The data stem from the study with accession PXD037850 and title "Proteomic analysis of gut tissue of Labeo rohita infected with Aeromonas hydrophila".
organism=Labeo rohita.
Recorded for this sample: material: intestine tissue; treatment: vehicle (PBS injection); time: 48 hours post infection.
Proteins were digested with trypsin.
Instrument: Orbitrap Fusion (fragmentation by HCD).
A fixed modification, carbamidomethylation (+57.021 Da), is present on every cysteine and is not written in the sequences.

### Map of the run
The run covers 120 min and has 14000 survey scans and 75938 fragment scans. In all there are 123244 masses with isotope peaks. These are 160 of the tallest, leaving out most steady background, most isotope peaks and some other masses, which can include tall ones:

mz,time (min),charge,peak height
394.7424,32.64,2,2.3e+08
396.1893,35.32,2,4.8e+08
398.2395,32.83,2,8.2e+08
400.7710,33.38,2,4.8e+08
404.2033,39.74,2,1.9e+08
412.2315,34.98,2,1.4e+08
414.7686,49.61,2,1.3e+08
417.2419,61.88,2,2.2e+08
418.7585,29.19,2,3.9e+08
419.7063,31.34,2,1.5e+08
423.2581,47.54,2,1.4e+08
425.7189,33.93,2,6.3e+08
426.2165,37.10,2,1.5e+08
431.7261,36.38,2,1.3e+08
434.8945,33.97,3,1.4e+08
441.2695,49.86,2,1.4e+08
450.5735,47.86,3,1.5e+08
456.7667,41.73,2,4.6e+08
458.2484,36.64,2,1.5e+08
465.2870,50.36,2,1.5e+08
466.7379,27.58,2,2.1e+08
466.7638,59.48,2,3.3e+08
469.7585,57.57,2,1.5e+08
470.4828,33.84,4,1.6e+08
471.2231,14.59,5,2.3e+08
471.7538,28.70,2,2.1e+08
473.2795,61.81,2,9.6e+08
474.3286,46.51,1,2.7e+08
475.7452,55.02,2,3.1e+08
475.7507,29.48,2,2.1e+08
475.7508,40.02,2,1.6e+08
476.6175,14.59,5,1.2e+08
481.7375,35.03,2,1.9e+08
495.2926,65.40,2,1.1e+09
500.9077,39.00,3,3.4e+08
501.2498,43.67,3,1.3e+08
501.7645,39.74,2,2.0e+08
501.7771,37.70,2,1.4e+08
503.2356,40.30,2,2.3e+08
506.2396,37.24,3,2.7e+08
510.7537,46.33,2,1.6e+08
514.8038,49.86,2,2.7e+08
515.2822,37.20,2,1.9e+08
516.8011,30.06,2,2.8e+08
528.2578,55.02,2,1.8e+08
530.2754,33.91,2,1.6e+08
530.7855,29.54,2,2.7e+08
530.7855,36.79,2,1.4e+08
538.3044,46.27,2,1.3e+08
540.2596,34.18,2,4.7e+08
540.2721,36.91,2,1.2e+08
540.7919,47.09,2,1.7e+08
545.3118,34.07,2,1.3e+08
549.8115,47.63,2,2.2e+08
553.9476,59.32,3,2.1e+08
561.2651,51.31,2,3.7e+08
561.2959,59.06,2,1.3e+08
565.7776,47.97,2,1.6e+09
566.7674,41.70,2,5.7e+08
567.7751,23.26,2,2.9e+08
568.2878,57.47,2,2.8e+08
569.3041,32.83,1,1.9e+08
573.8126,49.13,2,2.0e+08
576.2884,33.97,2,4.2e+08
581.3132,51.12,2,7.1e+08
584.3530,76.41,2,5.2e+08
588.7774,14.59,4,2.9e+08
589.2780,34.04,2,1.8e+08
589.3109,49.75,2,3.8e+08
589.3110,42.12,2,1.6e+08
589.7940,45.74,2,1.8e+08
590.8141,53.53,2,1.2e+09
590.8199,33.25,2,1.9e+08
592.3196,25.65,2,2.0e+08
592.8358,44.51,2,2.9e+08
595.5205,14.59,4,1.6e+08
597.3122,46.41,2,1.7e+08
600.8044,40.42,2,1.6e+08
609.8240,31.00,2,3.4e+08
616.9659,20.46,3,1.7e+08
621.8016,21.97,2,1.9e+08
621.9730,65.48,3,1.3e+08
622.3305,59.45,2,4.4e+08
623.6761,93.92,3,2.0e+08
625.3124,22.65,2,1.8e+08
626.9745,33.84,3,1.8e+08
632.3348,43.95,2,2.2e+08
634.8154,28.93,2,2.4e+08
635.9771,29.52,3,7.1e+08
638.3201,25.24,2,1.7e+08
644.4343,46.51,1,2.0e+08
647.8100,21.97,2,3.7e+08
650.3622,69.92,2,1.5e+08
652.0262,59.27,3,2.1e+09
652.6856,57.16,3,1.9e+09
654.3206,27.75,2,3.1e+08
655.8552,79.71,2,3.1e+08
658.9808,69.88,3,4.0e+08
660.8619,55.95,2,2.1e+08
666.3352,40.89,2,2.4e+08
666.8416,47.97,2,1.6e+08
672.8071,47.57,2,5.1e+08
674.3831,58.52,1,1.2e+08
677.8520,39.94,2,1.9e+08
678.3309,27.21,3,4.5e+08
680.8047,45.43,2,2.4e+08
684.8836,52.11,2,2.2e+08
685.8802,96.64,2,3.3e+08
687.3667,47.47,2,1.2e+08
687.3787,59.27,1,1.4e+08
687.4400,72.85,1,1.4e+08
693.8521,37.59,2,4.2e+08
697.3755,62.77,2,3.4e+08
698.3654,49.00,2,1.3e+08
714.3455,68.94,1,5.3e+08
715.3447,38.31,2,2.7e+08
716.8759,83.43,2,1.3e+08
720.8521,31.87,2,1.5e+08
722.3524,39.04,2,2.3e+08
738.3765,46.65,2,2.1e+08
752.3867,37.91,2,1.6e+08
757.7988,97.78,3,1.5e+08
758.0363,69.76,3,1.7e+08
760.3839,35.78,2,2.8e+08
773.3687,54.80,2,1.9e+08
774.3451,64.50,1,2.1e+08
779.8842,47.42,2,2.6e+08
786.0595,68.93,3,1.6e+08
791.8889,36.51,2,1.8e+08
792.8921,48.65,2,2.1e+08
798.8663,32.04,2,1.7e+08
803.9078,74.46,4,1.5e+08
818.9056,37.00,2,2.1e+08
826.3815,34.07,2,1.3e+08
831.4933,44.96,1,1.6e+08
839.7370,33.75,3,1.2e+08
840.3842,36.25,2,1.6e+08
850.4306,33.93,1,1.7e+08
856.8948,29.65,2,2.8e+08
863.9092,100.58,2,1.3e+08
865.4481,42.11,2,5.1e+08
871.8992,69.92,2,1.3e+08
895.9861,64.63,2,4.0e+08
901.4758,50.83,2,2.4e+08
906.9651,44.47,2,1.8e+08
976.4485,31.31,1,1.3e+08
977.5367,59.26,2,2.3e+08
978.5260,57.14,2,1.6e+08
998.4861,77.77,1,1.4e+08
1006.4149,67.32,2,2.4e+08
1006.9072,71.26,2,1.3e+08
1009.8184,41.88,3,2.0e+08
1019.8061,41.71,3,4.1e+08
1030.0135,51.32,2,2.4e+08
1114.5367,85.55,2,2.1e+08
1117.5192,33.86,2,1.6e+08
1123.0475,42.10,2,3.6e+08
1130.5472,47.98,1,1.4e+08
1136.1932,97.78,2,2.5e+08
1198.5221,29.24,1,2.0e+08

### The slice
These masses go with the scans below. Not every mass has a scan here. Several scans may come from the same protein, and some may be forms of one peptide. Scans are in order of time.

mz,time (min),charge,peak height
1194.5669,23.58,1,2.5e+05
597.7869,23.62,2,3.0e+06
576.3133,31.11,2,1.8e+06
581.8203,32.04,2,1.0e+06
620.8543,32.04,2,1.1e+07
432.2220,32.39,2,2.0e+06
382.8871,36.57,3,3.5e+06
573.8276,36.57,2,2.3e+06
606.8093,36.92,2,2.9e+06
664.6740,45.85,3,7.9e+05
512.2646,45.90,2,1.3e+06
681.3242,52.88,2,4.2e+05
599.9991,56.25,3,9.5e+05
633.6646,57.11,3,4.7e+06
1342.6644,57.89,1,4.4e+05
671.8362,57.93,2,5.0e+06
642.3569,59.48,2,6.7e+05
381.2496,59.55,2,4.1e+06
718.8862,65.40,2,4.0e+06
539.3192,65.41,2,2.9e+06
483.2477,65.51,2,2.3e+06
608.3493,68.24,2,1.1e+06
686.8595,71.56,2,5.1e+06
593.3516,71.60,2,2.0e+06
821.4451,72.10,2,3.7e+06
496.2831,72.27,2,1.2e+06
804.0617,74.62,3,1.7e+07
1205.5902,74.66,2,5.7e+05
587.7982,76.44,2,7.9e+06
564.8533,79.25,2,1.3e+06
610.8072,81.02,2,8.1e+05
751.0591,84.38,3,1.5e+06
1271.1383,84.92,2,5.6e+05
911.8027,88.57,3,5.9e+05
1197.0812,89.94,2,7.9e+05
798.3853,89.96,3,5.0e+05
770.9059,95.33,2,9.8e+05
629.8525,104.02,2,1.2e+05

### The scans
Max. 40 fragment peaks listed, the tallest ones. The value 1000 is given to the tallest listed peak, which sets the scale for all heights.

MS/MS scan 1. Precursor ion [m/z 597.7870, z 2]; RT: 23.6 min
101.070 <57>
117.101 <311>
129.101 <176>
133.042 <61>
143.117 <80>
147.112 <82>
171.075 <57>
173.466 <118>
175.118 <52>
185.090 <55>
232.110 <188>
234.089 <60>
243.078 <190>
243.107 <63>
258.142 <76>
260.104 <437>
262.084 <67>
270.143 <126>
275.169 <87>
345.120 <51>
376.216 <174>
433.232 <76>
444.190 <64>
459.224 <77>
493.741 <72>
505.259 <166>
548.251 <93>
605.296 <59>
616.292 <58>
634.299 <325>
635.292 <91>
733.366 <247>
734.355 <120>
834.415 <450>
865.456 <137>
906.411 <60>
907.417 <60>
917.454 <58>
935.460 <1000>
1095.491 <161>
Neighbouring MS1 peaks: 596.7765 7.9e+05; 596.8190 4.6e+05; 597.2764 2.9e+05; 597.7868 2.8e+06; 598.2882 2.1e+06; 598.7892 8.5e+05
What it could be:
1. VCTTVEETQK (99%)
Fragment ions: 147.112 -> y1+, 275.169 -> y2+, 376.216 -> y3+, 505.259 -> y4+, 634.299 -> y5+, 733.366 -> y6+, 834.415 -> y7+, 935.460 -> y8+, 1095.491 -> y9+, 548.251 -> y9++, 260.104 -> b2+, 129.101 -> y1-H2O+, 258.142 -> y2-NH3+, 616.292 -> y5-H2O+, 917.454 -> y8-H2O+, 459.224 -> y8-H2O++, 444.190 -> b4-H2O+, 232.110 -> a2+, 234.089 -> CT-CO internal, 262.084 -> CT internal, 101.070 -> imm Q, 133.042 -> imm C(cam)

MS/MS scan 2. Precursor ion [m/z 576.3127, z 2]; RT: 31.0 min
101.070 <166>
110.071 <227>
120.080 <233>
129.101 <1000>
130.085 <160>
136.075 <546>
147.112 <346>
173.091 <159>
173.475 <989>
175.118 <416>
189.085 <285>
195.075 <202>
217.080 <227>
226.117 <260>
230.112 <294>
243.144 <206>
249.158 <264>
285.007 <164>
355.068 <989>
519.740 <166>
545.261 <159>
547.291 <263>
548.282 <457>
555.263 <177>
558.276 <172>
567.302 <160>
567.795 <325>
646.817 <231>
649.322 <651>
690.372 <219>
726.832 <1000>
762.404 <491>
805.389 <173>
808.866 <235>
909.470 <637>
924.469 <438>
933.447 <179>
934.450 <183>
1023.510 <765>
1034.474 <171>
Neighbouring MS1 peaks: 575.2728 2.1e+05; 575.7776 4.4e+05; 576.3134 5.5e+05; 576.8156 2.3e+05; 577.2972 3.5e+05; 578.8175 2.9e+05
What it could be:
1. KNFLTSAAGSR (99%)
Fragment ions: 175.118 -> y1+, 548.282 -> y6+, 649.322 -> y7+, 909.470 -> y9+, 1023.510 -> y10+, 243.144 -> b2+, 762.404 -> b7+, 226.117 -> b2-NH3+, 567.302 -> parent-H2O++, 567.795 -> parent-NH3++, 230.112 -> SAA internal, 120.080 -> imm F

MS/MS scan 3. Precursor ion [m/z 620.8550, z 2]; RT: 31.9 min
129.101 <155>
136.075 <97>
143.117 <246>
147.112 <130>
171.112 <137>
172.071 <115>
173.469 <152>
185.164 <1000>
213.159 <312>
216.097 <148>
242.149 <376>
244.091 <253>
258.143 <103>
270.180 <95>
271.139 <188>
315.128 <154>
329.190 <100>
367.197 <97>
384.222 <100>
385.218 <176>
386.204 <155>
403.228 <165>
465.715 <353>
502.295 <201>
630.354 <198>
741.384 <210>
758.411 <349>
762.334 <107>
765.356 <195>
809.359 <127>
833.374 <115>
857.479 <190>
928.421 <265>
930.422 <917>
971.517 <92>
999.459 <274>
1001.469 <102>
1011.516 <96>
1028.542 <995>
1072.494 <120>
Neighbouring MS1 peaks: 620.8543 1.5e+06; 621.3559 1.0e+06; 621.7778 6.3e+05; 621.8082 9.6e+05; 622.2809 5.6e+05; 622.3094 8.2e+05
What it could be:
1. LVGNVQQVQQK (99%)
Fragment ions: 147.112 -> y1+, 403.228 -> y3+, 502.295 -> y4+, 630.354 -> y5+, 758.411 -> y6+, 857.479 -> y7+, 971.517 -> y8+, 1028.542 -> y9+, 213.159 -> b2+, 270.180 -> b3+, 384.222 -> b4+, 129.101 -> y1-H2O+, 258.143 -> y2-NH3+, 385.218 -> y3-H2O+, 386.204 -> y3-NH3+, 741.384 -> y6-NH3+, 1011.516 -> y9-NH3+, 367.197 -> b4-NH3+, 185.164 -> a2+, 172.071 -> GN internal, 271.139 -> VGN internal
Probably mixed in: NEAYSEDSISK (2+), giving 244.091 -> b2+, 315.128 -> b3+, 765.356 -> y7+, 928.421 -> y8+, 999.459 -> y9+

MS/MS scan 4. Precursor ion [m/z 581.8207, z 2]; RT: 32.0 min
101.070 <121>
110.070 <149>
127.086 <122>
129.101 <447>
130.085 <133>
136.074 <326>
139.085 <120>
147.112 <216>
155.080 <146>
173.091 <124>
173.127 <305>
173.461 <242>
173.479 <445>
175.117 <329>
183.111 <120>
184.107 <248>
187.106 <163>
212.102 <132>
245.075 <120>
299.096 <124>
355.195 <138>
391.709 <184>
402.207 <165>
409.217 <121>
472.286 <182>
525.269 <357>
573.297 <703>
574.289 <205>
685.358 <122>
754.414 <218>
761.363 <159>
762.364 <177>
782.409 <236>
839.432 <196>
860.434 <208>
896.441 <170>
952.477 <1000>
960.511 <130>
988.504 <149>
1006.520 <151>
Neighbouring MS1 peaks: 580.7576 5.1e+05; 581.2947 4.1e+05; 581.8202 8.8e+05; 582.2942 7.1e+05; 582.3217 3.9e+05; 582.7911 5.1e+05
What it could be:
1. RIGNAIEYAR (90%)
Fragment ions: 175.117 -> y1+, 409.217 -> y3+, 1006.520 -> y9+, 754.414 -> b7+, 988.504 -> b9+, 573.297 -> parent-NH3++, 136.074 -> imm Y

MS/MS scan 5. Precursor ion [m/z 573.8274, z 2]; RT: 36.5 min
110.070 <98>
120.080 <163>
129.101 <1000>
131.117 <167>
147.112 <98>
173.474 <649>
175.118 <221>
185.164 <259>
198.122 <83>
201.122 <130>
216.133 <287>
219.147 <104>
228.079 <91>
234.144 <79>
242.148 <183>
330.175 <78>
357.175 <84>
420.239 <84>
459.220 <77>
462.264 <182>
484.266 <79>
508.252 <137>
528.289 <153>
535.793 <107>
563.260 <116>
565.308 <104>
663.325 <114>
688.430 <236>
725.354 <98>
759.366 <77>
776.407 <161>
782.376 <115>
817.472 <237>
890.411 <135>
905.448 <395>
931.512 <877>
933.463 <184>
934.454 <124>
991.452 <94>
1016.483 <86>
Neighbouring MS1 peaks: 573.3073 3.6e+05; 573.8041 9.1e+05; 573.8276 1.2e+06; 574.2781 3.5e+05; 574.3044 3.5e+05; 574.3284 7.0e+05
What it could be:
1. SKNEILSSIR (99%)
Fragment ions: 175.118 -> y1+, 462.264 -> y4+, 688.430 -> y6+, 817.472 -> y7+, 931.512 -> y8+, 216.133 -> b2+, 330.175 -> b3+, 459.220 -> b4+, 198.122 -> b2-H2O+, 565.308 -> parent-NH3++, 357.175 -> NEI internal
Probably mixed in: LQELDQSVSK (2+), giving 147.112 -> y1+, 234.144 -> y2+, 242.148 -> b2+, 420.239 -> y4+, 663.325 -> y6+, 776.407 -> y7+, 905.448 -> y8+

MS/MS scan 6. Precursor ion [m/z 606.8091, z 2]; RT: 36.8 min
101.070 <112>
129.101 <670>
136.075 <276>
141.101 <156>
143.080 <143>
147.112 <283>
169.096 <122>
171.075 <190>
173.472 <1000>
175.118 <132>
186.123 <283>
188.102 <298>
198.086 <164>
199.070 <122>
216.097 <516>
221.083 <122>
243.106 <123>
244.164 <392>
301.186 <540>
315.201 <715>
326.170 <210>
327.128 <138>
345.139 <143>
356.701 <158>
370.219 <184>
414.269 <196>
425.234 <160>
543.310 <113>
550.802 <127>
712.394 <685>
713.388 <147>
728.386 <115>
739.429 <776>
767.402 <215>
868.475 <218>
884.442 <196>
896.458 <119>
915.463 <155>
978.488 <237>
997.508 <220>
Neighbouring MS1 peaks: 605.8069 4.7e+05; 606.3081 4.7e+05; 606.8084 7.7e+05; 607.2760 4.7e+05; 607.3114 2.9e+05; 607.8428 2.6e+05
What it could be:
1. NTEEPVEVPAK (99%)
Fragment ions: 147.112 -> y1+, 315.201 -> y3+, 414.269 -> y4+, 543.310 -> y5+, 739.429 -> y7+, 370.219 -> y7++, 868.475 -> y8+, 997.508 -> y9+, 216.097 -> b2+, 345.139 -> b3+, 129.101 -> y1-H2O+, 198.086 -> b2-H2O+, 199.070 -> b2-NH3+, 327.128 -> b3-H2O+, 188.102 -> a2+, 326.170 -> EPV internal, 425.234 -> PVEV internal

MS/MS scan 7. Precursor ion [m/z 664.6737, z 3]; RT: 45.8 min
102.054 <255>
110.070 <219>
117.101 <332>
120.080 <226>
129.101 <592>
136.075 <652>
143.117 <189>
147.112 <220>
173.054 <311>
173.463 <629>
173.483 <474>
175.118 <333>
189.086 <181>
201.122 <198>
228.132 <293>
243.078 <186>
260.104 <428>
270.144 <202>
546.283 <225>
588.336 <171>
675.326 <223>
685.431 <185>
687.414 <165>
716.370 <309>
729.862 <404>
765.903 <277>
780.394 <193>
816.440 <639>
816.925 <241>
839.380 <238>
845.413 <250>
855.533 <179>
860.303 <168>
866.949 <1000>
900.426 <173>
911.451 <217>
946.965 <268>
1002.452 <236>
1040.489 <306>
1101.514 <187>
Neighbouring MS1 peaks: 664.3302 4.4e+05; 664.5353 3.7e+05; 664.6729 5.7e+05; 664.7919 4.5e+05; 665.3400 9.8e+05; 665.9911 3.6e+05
What it could be:
1. VCTTVEETQKEVIQTAR (99%)
Fragment ions: 175.118 -> y1+, 588.336 -> y5+, 687.414 -> y6+, 716.370 -> y12++, 765.903 -> y13++, 866.949 -> y15++, 946.965 -> y16++, 260.104 -> b2+, 102.054 -> imm E

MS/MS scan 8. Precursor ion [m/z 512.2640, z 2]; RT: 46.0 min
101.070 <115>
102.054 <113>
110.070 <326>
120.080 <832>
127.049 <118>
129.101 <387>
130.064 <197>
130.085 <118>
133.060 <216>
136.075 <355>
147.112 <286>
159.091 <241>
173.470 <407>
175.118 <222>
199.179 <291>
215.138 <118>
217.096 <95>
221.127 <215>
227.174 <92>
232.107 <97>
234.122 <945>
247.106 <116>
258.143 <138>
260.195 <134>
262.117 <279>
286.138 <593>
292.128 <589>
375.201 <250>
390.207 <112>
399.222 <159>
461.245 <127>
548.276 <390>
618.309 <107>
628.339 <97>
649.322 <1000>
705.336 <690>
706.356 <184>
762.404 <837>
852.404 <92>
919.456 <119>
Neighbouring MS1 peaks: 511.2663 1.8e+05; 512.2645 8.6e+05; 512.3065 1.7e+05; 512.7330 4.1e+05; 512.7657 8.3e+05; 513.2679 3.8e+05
Compared with scan 2, the neutral mass is about 128.10 Da lighter. Recurring here: that scan's y1+, y6+ and y7+.
What it could be:
1. NFLTSAAGSR (99%)
Fragment ions: 175.118 -> y1+, 390.207 -> y4+, 461.245 -> y5+, 548.276 -> y6+, 649.322 -> y7+, 762.404 -> y8+, 262.117 -> b2+, 375.201 -> b3+, 234.122 -> a2+, 215.138 -> LT internal, 120.080 -> imm F

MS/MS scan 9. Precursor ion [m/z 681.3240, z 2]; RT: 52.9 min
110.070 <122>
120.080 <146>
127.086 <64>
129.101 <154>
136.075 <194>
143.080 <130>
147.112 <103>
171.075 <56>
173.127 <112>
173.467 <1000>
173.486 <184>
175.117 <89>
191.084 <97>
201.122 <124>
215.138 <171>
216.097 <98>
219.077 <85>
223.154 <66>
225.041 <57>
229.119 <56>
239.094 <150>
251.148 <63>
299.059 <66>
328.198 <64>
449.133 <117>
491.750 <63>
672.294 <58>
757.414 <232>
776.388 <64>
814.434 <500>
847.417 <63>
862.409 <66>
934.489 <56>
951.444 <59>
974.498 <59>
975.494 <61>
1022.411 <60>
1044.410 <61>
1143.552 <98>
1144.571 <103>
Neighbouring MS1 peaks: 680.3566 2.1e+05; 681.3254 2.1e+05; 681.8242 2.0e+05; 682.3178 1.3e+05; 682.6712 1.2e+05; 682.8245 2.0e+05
What it could be:
1. SMDDVGPAATELR (85%)
Fragment ions: 175.117 -> y1+, 757.414 -> y7+, 814.434 -> y8+, 1143.552 -> y11+, 219.077 -> b2+, 449.133 -> b4+, 191.084 -> a2+

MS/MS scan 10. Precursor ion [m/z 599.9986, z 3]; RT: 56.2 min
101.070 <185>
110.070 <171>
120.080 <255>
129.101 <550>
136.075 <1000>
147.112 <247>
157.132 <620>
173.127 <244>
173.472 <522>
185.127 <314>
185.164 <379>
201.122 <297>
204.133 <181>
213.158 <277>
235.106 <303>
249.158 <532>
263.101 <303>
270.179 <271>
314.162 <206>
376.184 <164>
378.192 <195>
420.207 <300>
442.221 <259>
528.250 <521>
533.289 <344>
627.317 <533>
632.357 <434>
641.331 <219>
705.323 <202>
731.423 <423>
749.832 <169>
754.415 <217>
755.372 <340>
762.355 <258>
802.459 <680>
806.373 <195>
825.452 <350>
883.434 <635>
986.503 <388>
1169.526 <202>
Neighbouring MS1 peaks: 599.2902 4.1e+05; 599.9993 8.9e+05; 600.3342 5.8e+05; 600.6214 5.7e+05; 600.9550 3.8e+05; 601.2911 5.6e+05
What it could be:
1. RDQQVQQIAVVITDGK (99%)
Fragment ions: 147.112 -> y1+, 204.133 -> y2+, 420.207 -> y4+, 533.289 -> y5+, 632.357 -> y6+, 731.423 -> y7+, 802.459 -> y8+, 528.250 -> b4+, 627.317 -> b5+, 314.162 -> b5++, 755.372 -> b6+, 378.192 -> b6++, 883.434 -> b7+, 442.221 -> b7++, 129.101 -> y1-H2O+, 270.179 -> AVV internal, 101.070 -> imm Q

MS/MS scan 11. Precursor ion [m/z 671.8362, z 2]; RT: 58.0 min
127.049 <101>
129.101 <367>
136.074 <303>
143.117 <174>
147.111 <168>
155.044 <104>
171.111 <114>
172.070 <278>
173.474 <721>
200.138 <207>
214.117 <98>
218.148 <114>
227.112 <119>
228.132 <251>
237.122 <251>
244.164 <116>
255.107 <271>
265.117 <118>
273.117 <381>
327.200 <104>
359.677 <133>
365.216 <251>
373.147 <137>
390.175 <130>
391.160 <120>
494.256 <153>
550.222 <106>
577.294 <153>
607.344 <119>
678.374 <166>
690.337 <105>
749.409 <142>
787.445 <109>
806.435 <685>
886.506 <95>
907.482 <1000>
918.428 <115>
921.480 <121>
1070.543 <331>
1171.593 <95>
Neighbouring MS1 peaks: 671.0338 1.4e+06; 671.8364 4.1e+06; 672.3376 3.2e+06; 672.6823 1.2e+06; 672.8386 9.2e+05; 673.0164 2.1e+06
What it could be:
1. GNTYTGAALEFAK (99%)
Fragment ions: 147.111 -> y1+, 218.148 -> y2+, 365.216 -> y3+, 494.256 -> y4+, 607.344 -> y5+, 678.374 -> y6+, 749.409 -> y7+, 806.435 -> y8+, 907.482 -> y9+, 1070.543 -> y10+, 1171.593 -> y11+, 172.070 -> b2+, 273.117 -> b3+, 129.101 -> y1-H2O+, 200.138 -> y2-H2O+, 577.294 -> y11-H2O++, 155.044 -> b2-NH3+, 255.107 -> b3-H2O+, 237.122 -> TY-CO internal, 265.117 -> TY internal, 136.074 -> imm Y

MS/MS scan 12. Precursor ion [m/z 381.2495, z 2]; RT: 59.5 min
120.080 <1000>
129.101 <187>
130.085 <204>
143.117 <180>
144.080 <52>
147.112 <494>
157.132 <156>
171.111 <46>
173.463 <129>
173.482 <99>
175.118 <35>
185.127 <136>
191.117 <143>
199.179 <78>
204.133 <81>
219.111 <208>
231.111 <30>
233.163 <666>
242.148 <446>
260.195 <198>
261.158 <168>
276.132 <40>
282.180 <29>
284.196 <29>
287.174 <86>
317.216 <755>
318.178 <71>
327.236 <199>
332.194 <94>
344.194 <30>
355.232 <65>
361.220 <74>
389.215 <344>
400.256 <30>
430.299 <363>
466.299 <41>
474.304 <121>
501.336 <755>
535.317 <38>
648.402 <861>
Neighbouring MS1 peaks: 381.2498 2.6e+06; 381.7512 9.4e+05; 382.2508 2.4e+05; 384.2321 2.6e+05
What it could be:
1. IFAIGIK (50%)
2. LFAIGIK (50%)
These differ only by I and L, which have the same mass.
Fragment ions for the leading candidate: 147.112 -> y1+, 260.195 -> y2+, 317.216 -> y3+, 430.299 -> y4+, 501.336 -> y5+, 648.402 -> y6+, 261.158 -> b2+, 332.194 -> b3+, 129.101 -> y1-H2O+, 130.085 -> y1-NH3+, 233.163 -> a2+, 143.117 -> IG-CO internal, 157.132 -> AI-CO internal, 171.111 -> IG internal, 185.127 -> AI internal, 191.117 -> FA-CO internal, 219.111 -> FA internal, 242.148 -> AIG internal, 284.196 -> IGI internal, 355.232 -> AIGI internal, 389.215 -> FAIG internal, 120.080 -> imm F

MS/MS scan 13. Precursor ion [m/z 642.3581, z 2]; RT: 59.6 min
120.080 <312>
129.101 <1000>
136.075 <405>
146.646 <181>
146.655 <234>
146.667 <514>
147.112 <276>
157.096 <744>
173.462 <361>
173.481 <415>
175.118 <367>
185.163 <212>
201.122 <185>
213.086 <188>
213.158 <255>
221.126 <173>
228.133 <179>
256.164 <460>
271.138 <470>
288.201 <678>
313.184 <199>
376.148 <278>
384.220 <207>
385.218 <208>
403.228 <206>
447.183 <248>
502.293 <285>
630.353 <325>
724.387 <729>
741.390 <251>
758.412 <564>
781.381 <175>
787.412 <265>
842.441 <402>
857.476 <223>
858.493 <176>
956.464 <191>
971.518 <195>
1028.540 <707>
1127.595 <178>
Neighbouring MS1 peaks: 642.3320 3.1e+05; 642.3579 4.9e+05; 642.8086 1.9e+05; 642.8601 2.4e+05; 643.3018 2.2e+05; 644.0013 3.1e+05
Compared with scan 3, the neutral mass is about 43.01 Da heavier. The peaks in common include that scan's y1+, y3+, y4+, y5+, y6+, y7+, y8+ and y9+. Shifted by that mass: that scan's b2+ to 256.164, b3+ to 313.184.
What it could be:
1. [Carbamyl]-LVGNVQQVQQK (85%)
Fragment ions: 147.112 -> y1+, 403.228 -> y3+, 502.293 -> y4+, 630.353 -> y5+, 758.412 -> y6+, 857.476 -> y7+, 971.518 -> y8+, 1028.540 -> y9+, 1127.595 -> y10+, 157.096 -> b1+, 256.164 -> b2+, 313.184 -> b3+, 385.218 -> y3-H2O+, 741.390 -> y6-NH3+, 129.101 -> a1+, 228.133 -> VQ internal, 271.138 -> VGN internal

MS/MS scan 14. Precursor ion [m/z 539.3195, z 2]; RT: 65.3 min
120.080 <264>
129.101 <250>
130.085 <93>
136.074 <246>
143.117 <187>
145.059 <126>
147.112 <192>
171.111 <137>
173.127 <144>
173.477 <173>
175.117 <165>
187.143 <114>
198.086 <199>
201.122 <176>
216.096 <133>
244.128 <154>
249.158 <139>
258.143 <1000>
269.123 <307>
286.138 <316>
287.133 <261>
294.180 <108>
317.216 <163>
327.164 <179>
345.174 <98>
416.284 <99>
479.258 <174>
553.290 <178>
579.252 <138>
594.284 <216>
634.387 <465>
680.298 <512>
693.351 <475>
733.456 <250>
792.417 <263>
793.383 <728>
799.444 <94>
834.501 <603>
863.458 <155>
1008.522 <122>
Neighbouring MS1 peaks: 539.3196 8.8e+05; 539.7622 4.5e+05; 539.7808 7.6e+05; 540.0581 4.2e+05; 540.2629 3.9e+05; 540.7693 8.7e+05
What it could be:
1. SGVTVFAVGIK (99%)
Fragment ions: 147.112 -> y1+, 317.216 -> y3+, 416.284 -> y4+, 634.387 -> y6+, 733.456 -> y7+, 834.501 -> y8+, 145.059 -> b2+, 244.128 -> b3+, 345.174 -> b4+, 129.101 -> y1-H2O+, 130.085 -> y1-NH3+, 327.164 -> b4-H2O+, 258.143 -> GVT internal, 120.080 -> imm F

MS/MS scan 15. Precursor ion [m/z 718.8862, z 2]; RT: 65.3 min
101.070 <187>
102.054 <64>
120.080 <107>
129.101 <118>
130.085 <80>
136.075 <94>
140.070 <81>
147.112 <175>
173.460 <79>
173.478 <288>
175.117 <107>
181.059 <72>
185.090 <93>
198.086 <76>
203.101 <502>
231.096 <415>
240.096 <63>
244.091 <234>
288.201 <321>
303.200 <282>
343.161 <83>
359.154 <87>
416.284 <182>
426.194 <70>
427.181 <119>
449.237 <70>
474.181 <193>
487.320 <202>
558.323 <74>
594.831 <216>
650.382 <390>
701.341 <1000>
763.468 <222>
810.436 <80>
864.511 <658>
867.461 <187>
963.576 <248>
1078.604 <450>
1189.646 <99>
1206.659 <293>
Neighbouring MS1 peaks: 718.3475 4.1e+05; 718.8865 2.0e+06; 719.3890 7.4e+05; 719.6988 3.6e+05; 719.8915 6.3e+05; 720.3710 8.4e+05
What it could be:
1. TEENVTIYAIGVK (99%)
Fragment ions: 147.112 -> y1+, 303.200 -> y3+, 416.284 -> y4+, 487.320 -> y5+, 650.382 -> y6+, 763.468 -> y7+, 864.511 -> y8+, 963.576 -> y9+, 1206.659 -> y11+, 231.096 -> b2+, 474.181 -> b4+, 129.101 -> y1-H2O+, 130.085 -> y1-NH3+, 1189.646 -> y11-NH3+, 594.831 -> y11-H2O++, 203.101 -> a2+, 244.091 -> EN internal, 343.161 -> ENV internal, 449.237 -> TIYA internal, 102.054 -> imm E, 136.075 -> imm Y

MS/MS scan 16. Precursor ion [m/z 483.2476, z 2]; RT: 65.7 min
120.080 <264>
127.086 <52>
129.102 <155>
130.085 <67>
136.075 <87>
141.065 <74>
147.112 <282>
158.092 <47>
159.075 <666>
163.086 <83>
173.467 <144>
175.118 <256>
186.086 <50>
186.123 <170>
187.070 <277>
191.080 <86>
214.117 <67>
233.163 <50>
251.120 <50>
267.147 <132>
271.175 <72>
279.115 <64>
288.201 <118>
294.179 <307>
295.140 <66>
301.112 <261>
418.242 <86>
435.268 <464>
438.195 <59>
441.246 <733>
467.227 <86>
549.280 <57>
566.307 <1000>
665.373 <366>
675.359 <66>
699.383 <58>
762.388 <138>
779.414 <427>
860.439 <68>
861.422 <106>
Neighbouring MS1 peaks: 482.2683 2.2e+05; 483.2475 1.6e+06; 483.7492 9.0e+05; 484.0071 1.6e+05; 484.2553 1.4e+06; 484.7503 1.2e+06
What it could be:
1. DANVMFLR (99%)
Fragment ions: 175.118 -> y1+, 288.201 -> y2+, 435.268 -> y3+, 566.307 -> y4+, 665.373 -> y5+, 779.414 -> y6+, 187.070 -> b2+, 301.112 -> b3+, 158.092 -> y1-NH3+, 271.175 -> y2-NH3+, 418.242 -> y3-NH3+, 549.280 -> y4-NH3+, 762.388 -> y6-NH3+, 159.075 -> a2+, 186.086 -> AN internal, 186.123 -> NV-CO internal, 214.117 -> NV internal, 251.120 -> MF-CO internal, 279.115 -> MF internal, 120.080 -> imm F

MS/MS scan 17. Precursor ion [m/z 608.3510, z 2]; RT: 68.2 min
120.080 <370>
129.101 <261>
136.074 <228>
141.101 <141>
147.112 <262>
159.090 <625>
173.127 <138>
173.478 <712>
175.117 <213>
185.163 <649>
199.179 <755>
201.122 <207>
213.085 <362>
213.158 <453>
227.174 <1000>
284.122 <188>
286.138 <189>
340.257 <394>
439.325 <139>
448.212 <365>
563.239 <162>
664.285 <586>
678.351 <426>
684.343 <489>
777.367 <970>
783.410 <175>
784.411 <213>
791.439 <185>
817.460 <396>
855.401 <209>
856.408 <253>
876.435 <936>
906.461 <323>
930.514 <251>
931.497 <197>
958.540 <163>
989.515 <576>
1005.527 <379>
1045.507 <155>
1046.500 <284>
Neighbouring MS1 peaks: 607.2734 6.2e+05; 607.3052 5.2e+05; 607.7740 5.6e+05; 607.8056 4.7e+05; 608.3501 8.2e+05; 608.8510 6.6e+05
What it could be:
1. LLIVLTDGESR (99%)
Fragment ions: 175.117 -> y1+, 448.212 -> y4+, 563.239 -> y5+, 664.285 -> y6+, 777.367 -> y7+, 876.435 -> y8+, 989.515 -> y9+, 227.174 -> b2+, 340.257 -> b3+, 439.325 -> b4+, 199.179 -> a2+, 185.163 -> IV-CO internal, 213.158 -> IV internal
Probably mixed in: APDFVFYAQR (2+), giving 284.122 -> b3+, 684.343 -> y5+, 783.410 -> y6+, 1045.507 -> y8+

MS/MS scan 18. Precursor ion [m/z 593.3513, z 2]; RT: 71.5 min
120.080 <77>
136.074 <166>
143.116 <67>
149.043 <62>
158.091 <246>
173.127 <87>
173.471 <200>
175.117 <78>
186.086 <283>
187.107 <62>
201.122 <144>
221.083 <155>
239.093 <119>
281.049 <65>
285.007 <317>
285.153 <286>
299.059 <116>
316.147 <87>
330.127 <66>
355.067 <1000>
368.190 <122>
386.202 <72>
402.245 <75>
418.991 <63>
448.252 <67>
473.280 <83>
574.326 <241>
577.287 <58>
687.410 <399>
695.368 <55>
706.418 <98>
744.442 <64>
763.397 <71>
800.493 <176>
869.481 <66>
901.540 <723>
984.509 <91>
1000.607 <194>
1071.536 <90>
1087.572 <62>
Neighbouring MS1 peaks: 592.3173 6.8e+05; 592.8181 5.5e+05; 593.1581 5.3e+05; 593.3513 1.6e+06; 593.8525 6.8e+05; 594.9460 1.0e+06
What it could be:
1. NAVTILTAGLGR (99%)
Fragment ions: 175.117 -> y1+, 402.245 -> y4+, 473.280 -> y5+, 574.326 -> y6+, 687.410 -> y7+, 800.493 -> y8+, 901.540 -> y9+, 1000.607 -> y10+, 186.086 -> b2+, 285.153 -> b3+, 386.202 -> b4+, 368.190 -> b4-H2O+, 158.091 -> a2+, 173.127 -> VT-CO internal, 201.122 -> VT internal

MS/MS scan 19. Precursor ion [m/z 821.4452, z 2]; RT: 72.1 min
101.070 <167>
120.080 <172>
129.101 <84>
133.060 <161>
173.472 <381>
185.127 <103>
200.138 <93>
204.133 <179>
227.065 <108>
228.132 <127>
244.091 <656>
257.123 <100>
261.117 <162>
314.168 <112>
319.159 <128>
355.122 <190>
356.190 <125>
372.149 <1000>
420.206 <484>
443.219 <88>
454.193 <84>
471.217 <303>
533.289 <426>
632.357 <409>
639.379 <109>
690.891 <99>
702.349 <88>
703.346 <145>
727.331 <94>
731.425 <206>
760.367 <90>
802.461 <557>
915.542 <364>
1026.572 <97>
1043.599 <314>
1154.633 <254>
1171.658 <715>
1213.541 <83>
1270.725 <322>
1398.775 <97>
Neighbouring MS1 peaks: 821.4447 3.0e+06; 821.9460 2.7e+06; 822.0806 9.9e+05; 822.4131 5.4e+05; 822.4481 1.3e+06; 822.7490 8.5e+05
Relative to scan 10, the neutral mass is about 156.10 Da lighter. Shared peaks include scan 10's y2+, y4+, y5+, y6+, y7+ and y8+. Shifted by that mass: that scan's b4+ to 372.149 (b3+ here), b5+ to 471.217 (b4+ here), b7+ to 727.331 (b6+ here).
What it could be:
1. DQQVQQIAVVITDGK (99%)
Fragment ions: 204.133 -> y2+, 319.159 -> y3+, 420.206 -> y4+, 533.289 -> y5+, 632.357 -> y6+, 731.425 -> y7+, 802.461 -> y8+, 915.542 -> y9+, 1043.599 -> y10+, 1171.658 -> y11+, 1270.725 -> y12+, 1398.775 -> y13+, 244.091 -> b2+, 372.149 -> b3+, 471.217 -> b4+, 727.331 -> b6+, 129.101 -> y1-H2O+, 1026.572 -> y10-NH3+, 1154.633 -> y11-NH3+, 690.891 -> y13-H2O++, 227.065 -> b2-NH3+, 355.122 -> b3-NH3+, 454.193 -> b4-NH3+, 443.219 -> a4+, 185.127 -> IA internal, 200.138 -> QV-CO internal, 228.132 -> QV internal, 257.123 -> QQ internal, 356.190 -> QQV internal, 101.070 -> imm Q

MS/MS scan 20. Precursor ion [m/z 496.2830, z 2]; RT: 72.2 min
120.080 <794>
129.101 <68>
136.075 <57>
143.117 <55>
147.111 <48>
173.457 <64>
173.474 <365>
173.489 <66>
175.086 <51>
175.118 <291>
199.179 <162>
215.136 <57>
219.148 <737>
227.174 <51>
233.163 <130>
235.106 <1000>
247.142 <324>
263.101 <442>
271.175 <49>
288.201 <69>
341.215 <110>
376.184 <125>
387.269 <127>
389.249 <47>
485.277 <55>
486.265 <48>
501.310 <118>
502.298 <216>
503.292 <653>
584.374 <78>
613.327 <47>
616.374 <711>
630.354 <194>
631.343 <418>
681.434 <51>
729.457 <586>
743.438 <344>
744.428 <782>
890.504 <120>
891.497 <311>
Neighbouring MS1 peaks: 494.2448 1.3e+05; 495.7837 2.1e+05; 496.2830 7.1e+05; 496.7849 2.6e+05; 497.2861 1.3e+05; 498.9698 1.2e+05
What it could be:
1. DFLINTIR (99%)
Fragment ions: 175.118 -> y1+, 288.201 -> y2+, 389.249 -> y3+, 503.292 -> y4+, 616.374 -> y5+, 729.457 -> y6+, 263.101 -> b2+, 376.184 -> b3+, 271.175 -> y2-NH3+, 485.277 -> y4-H2O+, 486.265 -> y4-NH3+, 235.106 -> a2+, 199.179 -> LI-CO internal, 215.136 -> TI internal, 227.174 -> LI internal, 341.215 -> LIN internal, 120.080 -> imm F
Probably mixed in: VFLENVIR (2+), giving 247.142 -> b2+, 387.269 -> y3+, 501.310 -> y4+, 630.354 -> y5+, 743.438 -> y6+, 890.504 -> y7+

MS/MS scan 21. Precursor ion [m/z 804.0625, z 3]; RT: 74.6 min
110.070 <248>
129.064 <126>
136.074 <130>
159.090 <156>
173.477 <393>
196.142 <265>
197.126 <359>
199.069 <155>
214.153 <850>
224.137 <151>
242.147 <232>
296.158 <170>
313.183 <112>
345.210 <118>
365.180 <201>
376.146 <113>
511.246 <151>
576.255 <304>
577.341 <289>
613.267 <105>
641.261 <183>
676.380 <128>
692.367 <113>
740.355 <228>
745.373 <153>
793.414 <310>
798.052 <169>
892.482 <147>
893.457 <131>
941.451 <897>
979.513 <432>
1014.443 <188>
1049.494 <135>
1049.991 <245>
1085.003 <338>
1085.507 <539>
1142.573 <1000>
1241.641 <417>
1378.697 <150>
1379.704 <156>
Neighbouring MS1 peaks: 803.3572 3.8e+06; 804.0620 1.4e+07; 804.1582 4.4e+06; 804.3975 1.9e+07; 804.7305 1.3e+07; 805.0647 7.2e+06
What it could be:
1. QIASEPYDQHVYSVTDFAALR (99%)
Fragment ions: 577.341 -> y5+, 692.367 -> y6+, 793.414 -> y7+, 892.482 -> y8+, 979.513 -> y9+, 1142.573 -> y10+, 1241.641 -> y11+, 1378.697 -> y12+, 941.451 -> y16++, 1049.494 -> y18++, 1085.003 -> y19++, 242.147 -> b2+, 313.183 -> b3+, 745.373 -> y13-NH3++, 224.137 -> b2-H2O+, 296.158 -> b3-NH3+, 511.246 -> b5-H2O+, 1014.443 -> b9-H2O+, 576.255 -> b10-H2O++, 214.153 -> a2+, 798.052 -> parent-H2O+++, 376.146 -> PYD internal, 641.261 -> PYDQH internal, 110.070 -> imm H, 136.074 -> imm Y, 1049.991 -> y18++ isotope, 1085.507 -> y19++ isotope, 1379.704 -> y12+ isotope

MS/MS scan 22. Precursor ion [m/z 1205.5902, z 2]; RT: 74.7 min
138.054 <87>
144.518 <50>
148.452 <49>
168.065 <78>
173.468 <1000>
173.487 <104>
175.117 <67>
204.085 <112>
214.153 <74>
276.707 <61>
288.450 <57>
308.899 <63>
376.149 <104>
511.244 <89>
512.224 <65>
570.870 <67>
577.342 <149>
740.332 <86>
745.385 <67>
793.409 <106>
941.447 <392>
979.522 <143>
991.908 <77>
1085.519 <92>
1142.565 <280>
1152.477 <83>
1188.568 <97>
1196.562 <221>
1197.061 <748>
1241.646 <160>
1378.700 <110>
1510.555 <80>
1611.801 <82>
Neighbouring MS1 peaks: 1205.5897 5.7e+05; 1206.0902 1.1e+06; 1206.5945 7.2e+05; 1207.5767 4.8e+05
The same neutral mass as scan 21, at another charge and at about the same time. Shared peaks include scan 21's y5+, y7+, y9+, y10+, y11+, y12+ and y16++.
What it could be:
1. QIASEPYDQHVYSVTDFAALR (90%)
Fragment ions: 175.117 -> y1+, 577.342 -> y5+, 793.409 -> y7+, 979.522 -> y9+, 1142.565 -> y10+, 1241.646 -> y11+, 1378.700 -> y12+, 941.447 -> y16++, 745.385 -> y13-NH3++, 511.244 -> b5-H2O+, 512.224 -> b5-NH3+, 1152.477 -> b10-NH3+, 214.153 -> a2+, 1196.562 -> parent-H2O++, 1197.061 -> parent-NH3++, 376.149 -> PYD internal, 740.332 -> PYDQHV internal

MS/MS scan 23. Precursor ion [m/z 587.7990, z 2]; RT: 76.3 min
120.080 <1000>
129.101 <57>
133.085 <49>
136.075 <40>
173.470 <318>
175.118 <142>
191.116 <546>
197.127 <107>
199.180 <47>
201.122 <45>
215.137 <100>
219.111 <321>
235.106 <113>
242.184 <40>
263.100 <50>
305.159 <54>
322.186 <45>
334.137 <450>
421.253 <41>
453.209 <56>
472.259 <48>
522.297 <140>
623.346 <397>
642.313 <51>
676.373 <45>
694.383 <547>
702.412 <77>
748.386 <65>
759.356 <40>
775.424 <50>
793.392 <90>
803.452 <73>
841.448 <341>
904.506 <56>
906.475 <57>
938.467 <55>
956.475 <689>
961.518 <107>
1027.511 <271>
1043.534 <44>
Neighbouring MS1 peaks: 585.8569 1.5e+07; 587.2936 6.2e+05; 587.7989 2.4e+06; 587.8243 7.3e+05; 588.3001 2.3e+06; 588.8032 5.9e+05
What it could be:
1. FADFATTVFR (99%)
Fragment ions: 175.118 -> y1+, 322.186 -> y2+, 421.253 -> y3+, 522.297 -> y4+, 623.346 -> y5+, 694.383 -> y6+, 841.448 -> y7+, 956.475 -> y8+, 1027.511 -> y9+, 219.111 -> b2+, 334.137 -> b3+, 305.159 -> y2-NH3+, 676.373 -> y6-H2O+, 938.467 -> y8-H2O+, 191.116 -> a2+, 201.122 -> TV internal, 235.106 -> DF-CO internal, 263.100 -> DF internal, 120.080 -> imm F

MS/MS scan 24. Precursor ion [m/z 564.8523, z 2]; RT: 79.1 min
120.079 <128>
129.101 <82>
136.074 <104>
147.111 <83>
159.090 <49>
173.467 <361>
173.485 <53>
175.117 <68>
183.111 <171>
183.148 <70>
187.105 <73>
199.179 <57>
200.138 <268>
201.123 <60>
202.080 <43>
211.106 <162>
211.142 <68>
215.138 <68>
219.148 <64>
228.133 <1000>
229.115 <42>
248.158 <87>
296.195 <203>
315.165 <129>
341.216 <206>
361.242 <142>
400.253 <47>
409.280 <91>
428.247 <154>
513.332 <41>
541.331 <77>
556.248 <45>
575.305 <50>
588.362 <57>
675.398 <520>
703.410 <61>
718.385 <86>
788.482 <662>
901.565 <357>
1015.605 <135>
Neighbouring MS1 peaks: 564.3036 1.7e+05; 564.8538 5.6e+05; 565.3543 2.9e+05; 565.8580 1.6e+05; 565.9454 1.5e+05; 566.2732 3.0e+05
What it could be:
1. LNILSNILTK (99%)
Fragment ions: 147.111 -> y1+, 248.158 -> y2+, 361.242 -> y3+, 588.362 -> y5+, 675.398 -> y6+, 788.482 -> y7+, 901.565 -> y8+, 1015.605 -> y9+, 228.133 -> b2+, 341.216 -> b3+, 541.331 -> b5+, 129.101 -> y1-H2O+, 211.106 -> b2-NH3+, 200.138 -> a2+, 513.332 -> a5+, 183.111 -> LS-H2O internal, 201.123 -> LS internal, 202.080 -> SN internal, 215.138 -> LT internal, 315.165 -> LSN internal, 428.247 -> NILS internal

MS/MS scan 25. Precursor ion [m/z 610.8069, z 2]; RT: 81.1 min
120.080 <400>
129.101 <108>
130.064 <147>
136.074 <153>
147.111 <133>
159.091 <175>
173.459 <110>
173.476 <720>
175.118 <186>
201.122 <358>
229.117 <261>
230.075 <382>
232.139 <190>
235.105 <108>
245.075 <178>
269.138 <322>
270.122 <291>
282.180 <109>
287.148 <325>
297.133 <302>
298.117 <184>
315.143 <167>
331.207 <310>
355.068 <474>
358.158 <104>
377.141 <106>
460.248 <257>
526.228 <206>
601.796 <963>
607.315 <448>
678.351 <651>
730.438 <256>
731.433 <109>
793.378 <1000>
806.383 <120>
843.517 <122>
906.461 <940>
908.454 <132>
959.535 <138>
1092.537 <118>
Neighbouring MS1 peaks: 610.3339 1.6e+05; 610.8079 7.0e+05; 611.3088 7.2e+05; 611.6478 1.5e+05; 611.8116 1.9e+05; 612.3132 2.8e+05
What it could be:
1. QWLDAFEVGR (99%)
Fragment ions: 175.118 -> y1+, 232.139 -> y2+, 331.207 -> y3+, 460.248 -> y4+, 607.315 -> y5+, 678.351 -> y6+, 793.378 -> y7+, 906.461 -> y8+, 1092.537 -> y9+, 315.143 -> b2+, 297.133 -> b2-H2O+, 298.117 -> b2-NH3+, 526.228 -> b4-NH3+, 287.148 -> a2+, 601.796 -> parent-H2O++, 201.122 -> LD-CO internal, 229.117 -> LD internal, 120.080 -> imm F, 159.091 -> imm W

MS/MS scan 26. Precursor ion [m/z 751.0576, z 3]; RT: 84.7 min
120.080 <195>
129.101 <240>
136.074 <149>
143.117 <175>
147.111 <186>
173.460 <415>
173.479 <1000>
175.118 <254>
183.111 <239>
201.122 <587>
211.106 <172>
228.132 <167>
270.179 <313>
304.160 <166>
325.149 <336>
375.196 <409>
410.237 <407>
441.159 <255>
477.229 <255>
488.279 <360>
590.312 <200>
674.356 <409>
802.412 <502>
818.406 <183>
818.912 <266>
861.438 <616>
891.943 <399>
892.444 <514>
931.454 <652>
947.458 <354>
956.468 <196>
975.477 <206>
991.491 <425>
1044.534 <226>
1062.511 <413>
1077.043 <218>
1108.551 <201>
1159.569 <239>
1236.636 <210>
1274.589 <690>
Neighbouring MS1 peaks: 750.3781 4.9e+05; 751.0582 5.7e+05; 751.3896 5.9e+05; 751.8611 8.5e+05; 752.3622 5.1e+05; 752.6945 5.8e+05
What it could be:
1. VGLAQFGENVKEEFLLNTDK (90%)
Fragment ions: 147.111 -> y1+, 477.229 -> y4+, 590.312 -> y5+, 1108.551 -> y9+, 1236.636 -> y10+, 818.406 -> y14++, 891.943 -> y15++, 991.491 -> y17++, 270.179 -> b3+, 802.412 -> b8+, 947.458 -> y16-NH3++, 129.101 -> a2+, 120.080 -> imm F, 818.912 -> y14++ isotope, 892.444 -> y15++ isotope
Probably mixed in: EVDDLEQWIAER (2+), giving 175.118 -> y1+, 304.160 -> y2+, 375.196 -> y3+, 488.279 -> y4+, 674.356 -> y5+, 931.454 -> y7+, 1044.534 -> y8+, 1159.569 -> y9+, 1274.589 -> y10+

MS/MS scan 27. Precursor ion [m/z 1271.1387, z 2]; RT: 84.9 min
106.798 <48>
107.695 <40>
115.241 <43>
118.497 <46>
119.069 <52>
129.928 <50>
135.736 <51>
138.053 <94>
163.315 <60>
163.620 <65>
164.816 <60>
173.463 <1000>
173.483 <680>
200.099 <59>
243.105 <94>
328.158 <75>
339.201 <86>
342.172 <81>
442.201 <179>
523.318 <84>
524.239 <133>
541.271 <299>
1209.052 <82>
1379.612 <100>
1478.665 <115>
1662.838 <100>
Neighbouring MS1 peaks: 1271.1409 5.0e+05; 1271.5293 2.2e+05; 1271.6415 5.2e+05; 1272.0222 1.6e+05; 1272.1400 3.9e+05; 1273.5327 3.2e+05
What it could be:
1. AQQNVPQIAIVITDGDSLDEAESK (90%)
Fragment ions: 1379.612 -> y13+, 1478.665 -> y14+, 200.099 -> b2+, 328.158 -> b3+, 442.201 -> b4+, 541.271 -> b5+, 524.239 -> b5-NH3+, 339.201 -> PQI internal, 523.318 -> PQIAI internal

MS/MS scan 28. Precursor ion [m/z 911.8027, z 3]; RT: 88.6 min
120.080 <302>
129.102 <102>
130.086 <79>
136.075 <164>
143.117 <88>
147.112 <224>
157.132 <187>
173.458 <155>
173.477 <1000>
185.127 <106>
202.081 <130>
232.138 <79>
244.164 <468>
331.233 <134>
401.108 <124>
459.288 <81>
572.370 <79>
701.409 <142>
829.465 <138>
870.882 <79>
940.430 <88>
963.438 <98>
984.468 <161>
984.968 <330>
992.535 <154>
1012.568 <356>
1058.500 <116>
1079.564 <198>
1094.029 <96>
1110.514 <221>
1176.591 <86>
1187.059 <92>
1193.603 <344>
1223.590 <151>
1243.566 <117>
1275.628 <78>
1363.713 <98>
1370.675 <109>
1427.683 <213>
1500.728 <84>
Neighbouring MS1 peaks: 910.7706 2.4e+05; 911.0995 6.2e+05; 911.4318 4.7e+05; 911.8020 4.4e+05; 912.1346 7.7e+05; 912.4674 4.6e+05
What it could be:
1. AIANTPHEEFLFGINSYQELQALK (99%)
Fragment ions: 147.112 -> y1+, 331.233 -> y3+, 459.288 -> y4+, 572.370 -> y5+, 701.409 -> y6+, 829.465 -> y7+, 992.535 -> y8+, 1079.564 -> y9+, 1193.603 -> y10+, 1363.713 -> y12+, 185.127 -> b2+, 963.438 -> b9+, 1110.514 -> b10+, 1223.590 -> b11+, 1370.675 -> b12+, 1427.683 -> b13+, 129.102 -> y1-H2O+, 130.086 -> y1-NH3+, 1176.591 -> y10-NH3+, 157.132 -> a2+, 202.081 -> NS internal, 120.080 -> imm F, 136.075 -> imm Y

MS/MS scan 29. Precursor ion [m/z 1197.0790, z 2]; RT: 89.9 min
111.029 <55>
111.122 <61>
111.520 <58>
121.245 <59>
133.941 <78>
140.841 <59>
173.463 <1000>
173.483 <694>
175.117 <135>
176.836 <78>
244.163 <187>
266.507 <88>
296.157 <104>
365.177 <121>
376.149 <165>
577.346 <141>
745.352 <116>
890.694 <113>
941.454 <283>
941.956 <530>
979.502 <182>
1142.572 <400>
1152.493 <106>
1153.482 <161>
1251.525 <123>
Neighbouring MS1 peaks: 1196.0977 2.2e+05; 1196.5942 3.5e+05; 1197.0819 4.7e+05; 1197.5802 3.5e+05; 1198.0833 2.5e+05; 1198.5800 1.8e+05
Relative to scan 21, the neutral mass is about 17.02 Da lighter. The peaks in common include scan 21's y5+, y9+, y10+ and y16++. Moved by the same mass: scan 21's b3+ to 296.157.
What it could be:
1. [Gln->pyro-Glu]-QIASEPYDQHVYSVTDFAALR (90%)
Fragment ions: 175.117 -> y1+, 577.346 -> y5+, 979.502 -> y9+, 1142.572 -> y10+, 941.454 -> y16++, 296.157 -> b3+, 1152.493 -> b10+, 365.177 -> b4-H2O+, 376.149 -> PYD internal, 941.956 -> y16++ isotope

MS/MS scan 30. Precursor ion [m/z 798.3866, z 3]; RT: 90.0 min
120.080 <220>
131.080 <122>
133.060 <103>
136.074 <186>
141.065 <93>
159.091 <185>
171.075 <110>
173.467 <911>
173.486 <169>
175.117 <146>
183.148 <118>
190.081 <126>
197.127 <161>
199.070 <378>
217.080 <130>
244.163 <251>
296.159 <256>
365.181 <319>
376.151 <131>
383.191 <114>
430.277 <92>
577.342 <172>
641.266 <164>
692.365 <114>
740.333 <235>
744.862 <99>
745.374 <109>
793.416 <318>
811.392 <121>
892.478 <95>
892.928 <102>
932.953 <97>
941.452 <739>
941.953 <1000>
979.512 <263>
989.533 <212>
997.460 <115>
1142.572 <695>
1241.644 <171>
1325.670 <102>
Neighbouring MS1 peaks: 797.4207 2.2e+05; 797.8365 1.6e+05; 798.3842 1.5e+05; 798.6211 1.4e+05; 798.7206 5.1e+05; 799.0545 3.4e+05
Same neutral mass as scan 29, in a different charge state and at about the same time. The peaks in common include scan 29's b3+, y1+, y5+, y9+, y10+ and y16++.
What it could be:
1. [Gln->pyro-Glu]-QIASEPYDQHVYSVTDFAALR (99%)
Fragment ions: 175.117 -> y1+, 430.277 -> y4+, 577.342 -> y5+, 692.365 -> y6+, 793.416 -> y7+, 892.478 -> y8+, 979.512 -> y9+, 1142.572 -> y10+, 1241.644 -> y11+, 811.392 -> y14++, 892.928 -> y15++, 941.452 -> y16++, 296.159 -> b3+, 383.191 -> b4+, 745.374 -> y13-NH3++, 932.953 -> y16-NH3++, 997.460 -> y17-NH3++, 365.181 -> b4-H2O+, 197.127 -> a2+, 199.070 -> SE-H2O internal, 217.080 -> SE internal, 376.151 -> PYD internal, 641.266 -> PYDQH internal, 740.333 -> PYDQHV internal, 120.080 -> imm F, 136.074 -> imm Y, 941.953 -> y16++ isotope

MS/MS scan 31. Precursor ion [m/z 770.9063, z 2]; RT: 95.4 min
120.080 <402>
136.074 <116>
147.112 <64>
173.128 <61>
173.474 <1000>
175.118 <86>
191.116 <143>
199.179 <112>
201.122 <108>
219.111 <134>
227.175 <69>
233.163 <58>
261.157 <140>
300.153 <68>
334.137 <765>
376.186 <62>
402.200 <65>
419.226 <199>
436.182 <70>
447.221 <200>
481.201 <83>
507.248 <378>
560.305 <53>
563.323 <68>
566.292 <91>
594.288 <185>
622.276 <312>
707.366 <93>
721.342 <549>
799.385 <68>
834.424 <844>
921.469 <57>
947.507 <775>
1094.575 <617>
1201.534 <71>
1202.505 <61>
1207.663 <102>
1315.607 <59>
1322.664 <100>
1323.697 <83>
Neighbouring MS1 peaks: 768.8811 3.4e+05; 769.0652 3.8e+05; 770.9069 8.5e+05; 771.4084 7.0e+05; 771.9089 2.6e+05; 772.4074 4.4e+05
What it could be:
1. FADLFILVDSSASR (99%)
Fragment ions: 175.118 -> y1+, 507.248 -> y5+, 622.276 -> y6+, 721.342 -> y7+, 834.424 -> y8+, 947.507 -> y9+, 1094.575 -> y10+, 1207.663 -> y11+, 219.111 -> b2+, 334.137 -> b3+, 447.221 -> b4+, 594.288 -> b5+, 707.366 -> b6+, 191.116 -> a2+, 419.226 -> a4+, 566.292 -> a5+, 199.179 -> IL-CO internal, 227.175 -> IL internal, 233.163 -> LF-CO internal, 261.157 -> LF internal, 300.153 -> ADL internal, 376.186 -> DLF internal, 120.080 -> imm F

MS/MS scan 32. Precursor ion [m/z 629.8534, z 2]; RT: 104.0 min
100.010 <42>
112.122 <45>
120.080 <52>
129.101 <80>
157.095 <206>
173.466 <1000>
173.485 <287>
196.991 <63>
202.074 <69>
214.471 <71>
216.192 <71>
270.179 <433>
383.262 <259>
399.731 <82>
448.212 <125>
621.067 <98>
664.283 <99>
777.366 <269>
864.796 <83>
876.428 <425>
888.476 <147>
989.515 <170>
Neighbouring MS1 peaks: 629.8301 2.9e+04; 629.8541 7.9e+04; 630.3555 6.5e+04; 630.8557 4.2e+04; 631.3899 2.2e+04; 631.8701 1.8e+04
Against scan 17, the neutral mass is about 43.00 Da heavier. Recurring here: that scan's y4+, y6+, y7+, y8+ and y9+. Shifted by that mass: scan 17's b2+ to 270.179, b3+ to 383.262.
What it could be:
1. [Carbamyl]-LLIVLTDGESR (85%)
Fragment ions: 448.212 -> y4+, 664.283 -> y6+, 777.366 -> y7+, 876.428 -> y8+, 989.515 -> y9+, 157.095 -> b1+, 270.179 -> b2+, 383.262 -> b3+, 129.101 -> a1+

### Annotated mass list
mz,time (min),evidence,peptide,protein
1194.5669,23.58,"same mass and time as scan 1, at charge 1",VCTTVEETQK,Collagen alpha-6(VI) chain-like protein (A0A498LQS3)
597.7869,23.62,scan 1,VCTTVEETQK,Collagen alpha-6(VI) chain-like protein (A0A498LQS3)
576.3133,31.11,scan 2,KNFLTSAAGSR,Collagen alpha-6(VI) chain-like protein (A0A498LQS3)
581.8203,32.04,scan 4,RIGNAIEYAR,Collagen alpha-6(VI) chain-like protein (A0A498LQS3)
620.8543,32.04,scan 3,LVGNVQQVQQK,Collagen alpha-6(VI) chain-like protein (A0A498LQS3)
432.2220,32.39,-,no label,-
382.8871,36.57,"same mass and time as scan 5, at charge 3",SKNEILSSIR,Collagen alpha-6(VI) chain-like protein (A0A498LQS3)
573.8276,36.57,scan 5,SKNEILSSIR,Collagen alpha-6(VI) chain-like protein (A0A498LQS3)
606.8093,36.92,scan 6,NTEEPVEVPAK,Collagen alpha-6(VI) chain-like protein (A0A498LQS3)
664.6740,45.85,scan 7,VCTTVEETQKEVIQTAR,Collagen alpha-6(VI) chain-like protein (A0A498LQS3)
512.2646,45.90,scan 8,NFLTSAAGSR,Collagen alpha-6(VI) chain-like protein (A0A498LQS3)
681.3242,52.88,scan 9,SMDDVGPAATELR,Collagen alpha-6(VI) chain-like protein (A0A498LQS3)
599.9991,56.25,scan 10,RDQQVQQIAVVITDGK,Collagen alpha-6(VI) chain-like protein (A0A498LQS3)
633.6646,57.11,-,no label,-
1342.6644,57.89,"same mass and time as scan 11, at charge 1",GNTYTGAALEFAK,Collagen alpha-6(VI) chain-like protein (A0A498LQS3)
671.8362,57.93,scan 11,GNTYTGAALEFAK,Collagen alpha-6(VI) chain-like protein (A0A498LQS3)
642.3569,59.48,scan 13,[Carbamyl]-LVGNVQQVQQK,Collagen alpha-6(VI) chain-like protein (A0A498LQS3)
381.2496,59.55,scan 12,IFAIGIK (I or L uncertain),Collagen alpha-6(VI) chain-like protein (A0A498LQS3)
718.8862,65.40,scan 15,TEENVTIYAIGVK,Collagen alpha-6(VI) chain-like protein (A0A498LQS3)
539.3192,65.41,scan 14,SGVTVFAVGIK,Collagen alpha-6(VI) chain-like protein (A0A498LQS3)
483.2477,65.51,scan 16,DANVMFLR,Collagen alpha-6(VI) chain-like protein (A0A498LQS3)
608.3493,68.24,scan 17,LLIVLTDGESR,Collagen alpha-6(VI) chain-like protein (A0A498LQS3)
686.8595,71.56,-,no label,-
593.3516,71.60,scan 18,NAVTILTAGLGR,Collagen alpha-6(VI) chain-like protein (A0A498LQS3)
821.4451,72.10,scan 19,DQQVQQIAVVITDGK,Collagen alpha-6(VI) chain-like protein (A0A498LQS3)
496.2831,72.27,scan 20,DFLINTIR,Collagen alpha-6(VI) chain-like protein (A0A498LQS3)
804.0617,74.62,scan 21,QIASEPYDQHVYSVTDFAALR,Collagen alpha-6(VI) chain-like protein (A0A498LQS3)
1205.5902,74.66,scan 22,QIASEPYDQHVYSVTDFAALR,Collagen alpha-6(VI) chain-like protein (A0A498LQS3)
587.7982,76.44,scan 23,FADFATTVFR,Collagen alpha-6(VI) chain-like protein (A0A498LQS3)
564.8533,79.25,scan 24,LNILSNILTK,Collagen alpha-6(VI) chain-like protein (A0A498LQS3)
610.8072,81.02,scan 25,QWLDAFEVGR,Collagen alpha-6(VI) chain-like protein (A0A498LQS3)
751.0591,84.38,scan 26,VGLAQFGENVKEEFLLNTDK,Collagen alpha-6(VI) chain-like protein (A0A498LQS3)
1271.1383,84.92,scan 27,AQQNVPQIAIVITDGDSLDEAESK,Collagen alpha-6(VI) chain-like protein (A0A498LQS3)
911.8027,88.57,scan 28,AIANTPHEEFLFGINSYQELQALK,Collagen alpha-6(VI) chain-like protein (A0A498LQS3)
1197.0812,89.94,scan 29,[Gln->pyro-Glu]-QIASEPYDQHVYSVTDFAALR,Collagen alpha-6(VI) chain-like protein (A0A498LQS3)
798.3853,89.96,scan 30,[Gln->pyro-Glu]-QIASEPYDQHVYSVTDFAALR,Collagen alpha-6(VI) chain-like protein (A0A498LQS3)
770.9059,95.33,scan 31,FADLFILVDSSASR,Collagen alpha-6(VI) chain-like protein (A0A498LQS3)
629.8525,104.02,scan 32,[Carbamyl]-LLIVLTDGESR,Collagen alpha-6(VI) chain-like protein (A0A498LQS3)

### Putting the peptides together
- Scans 1, 2, 3, 4, 5, 6, 7, 8, 9, 10, 11, 12, 13, 14, 15, 16, 17, 18, 19, 20, 21, 22, 23, 24, 25, 26, 27, 28, 29, 30, 31 and 32: 27 peptides of Collagen alpha-6(VI) chain-like protein (ROHU_035255, A0A498LQS3). These scans cover residues 102-125, 136-171, 181-197, 349-372, 394-407, 433-462, 473-493, 524-535, 553-563, 608-615, 662-674, 686-714, 716-726, 754-763, 816-825, 835-844, 895-916 and 920-932 of its 2637 residues.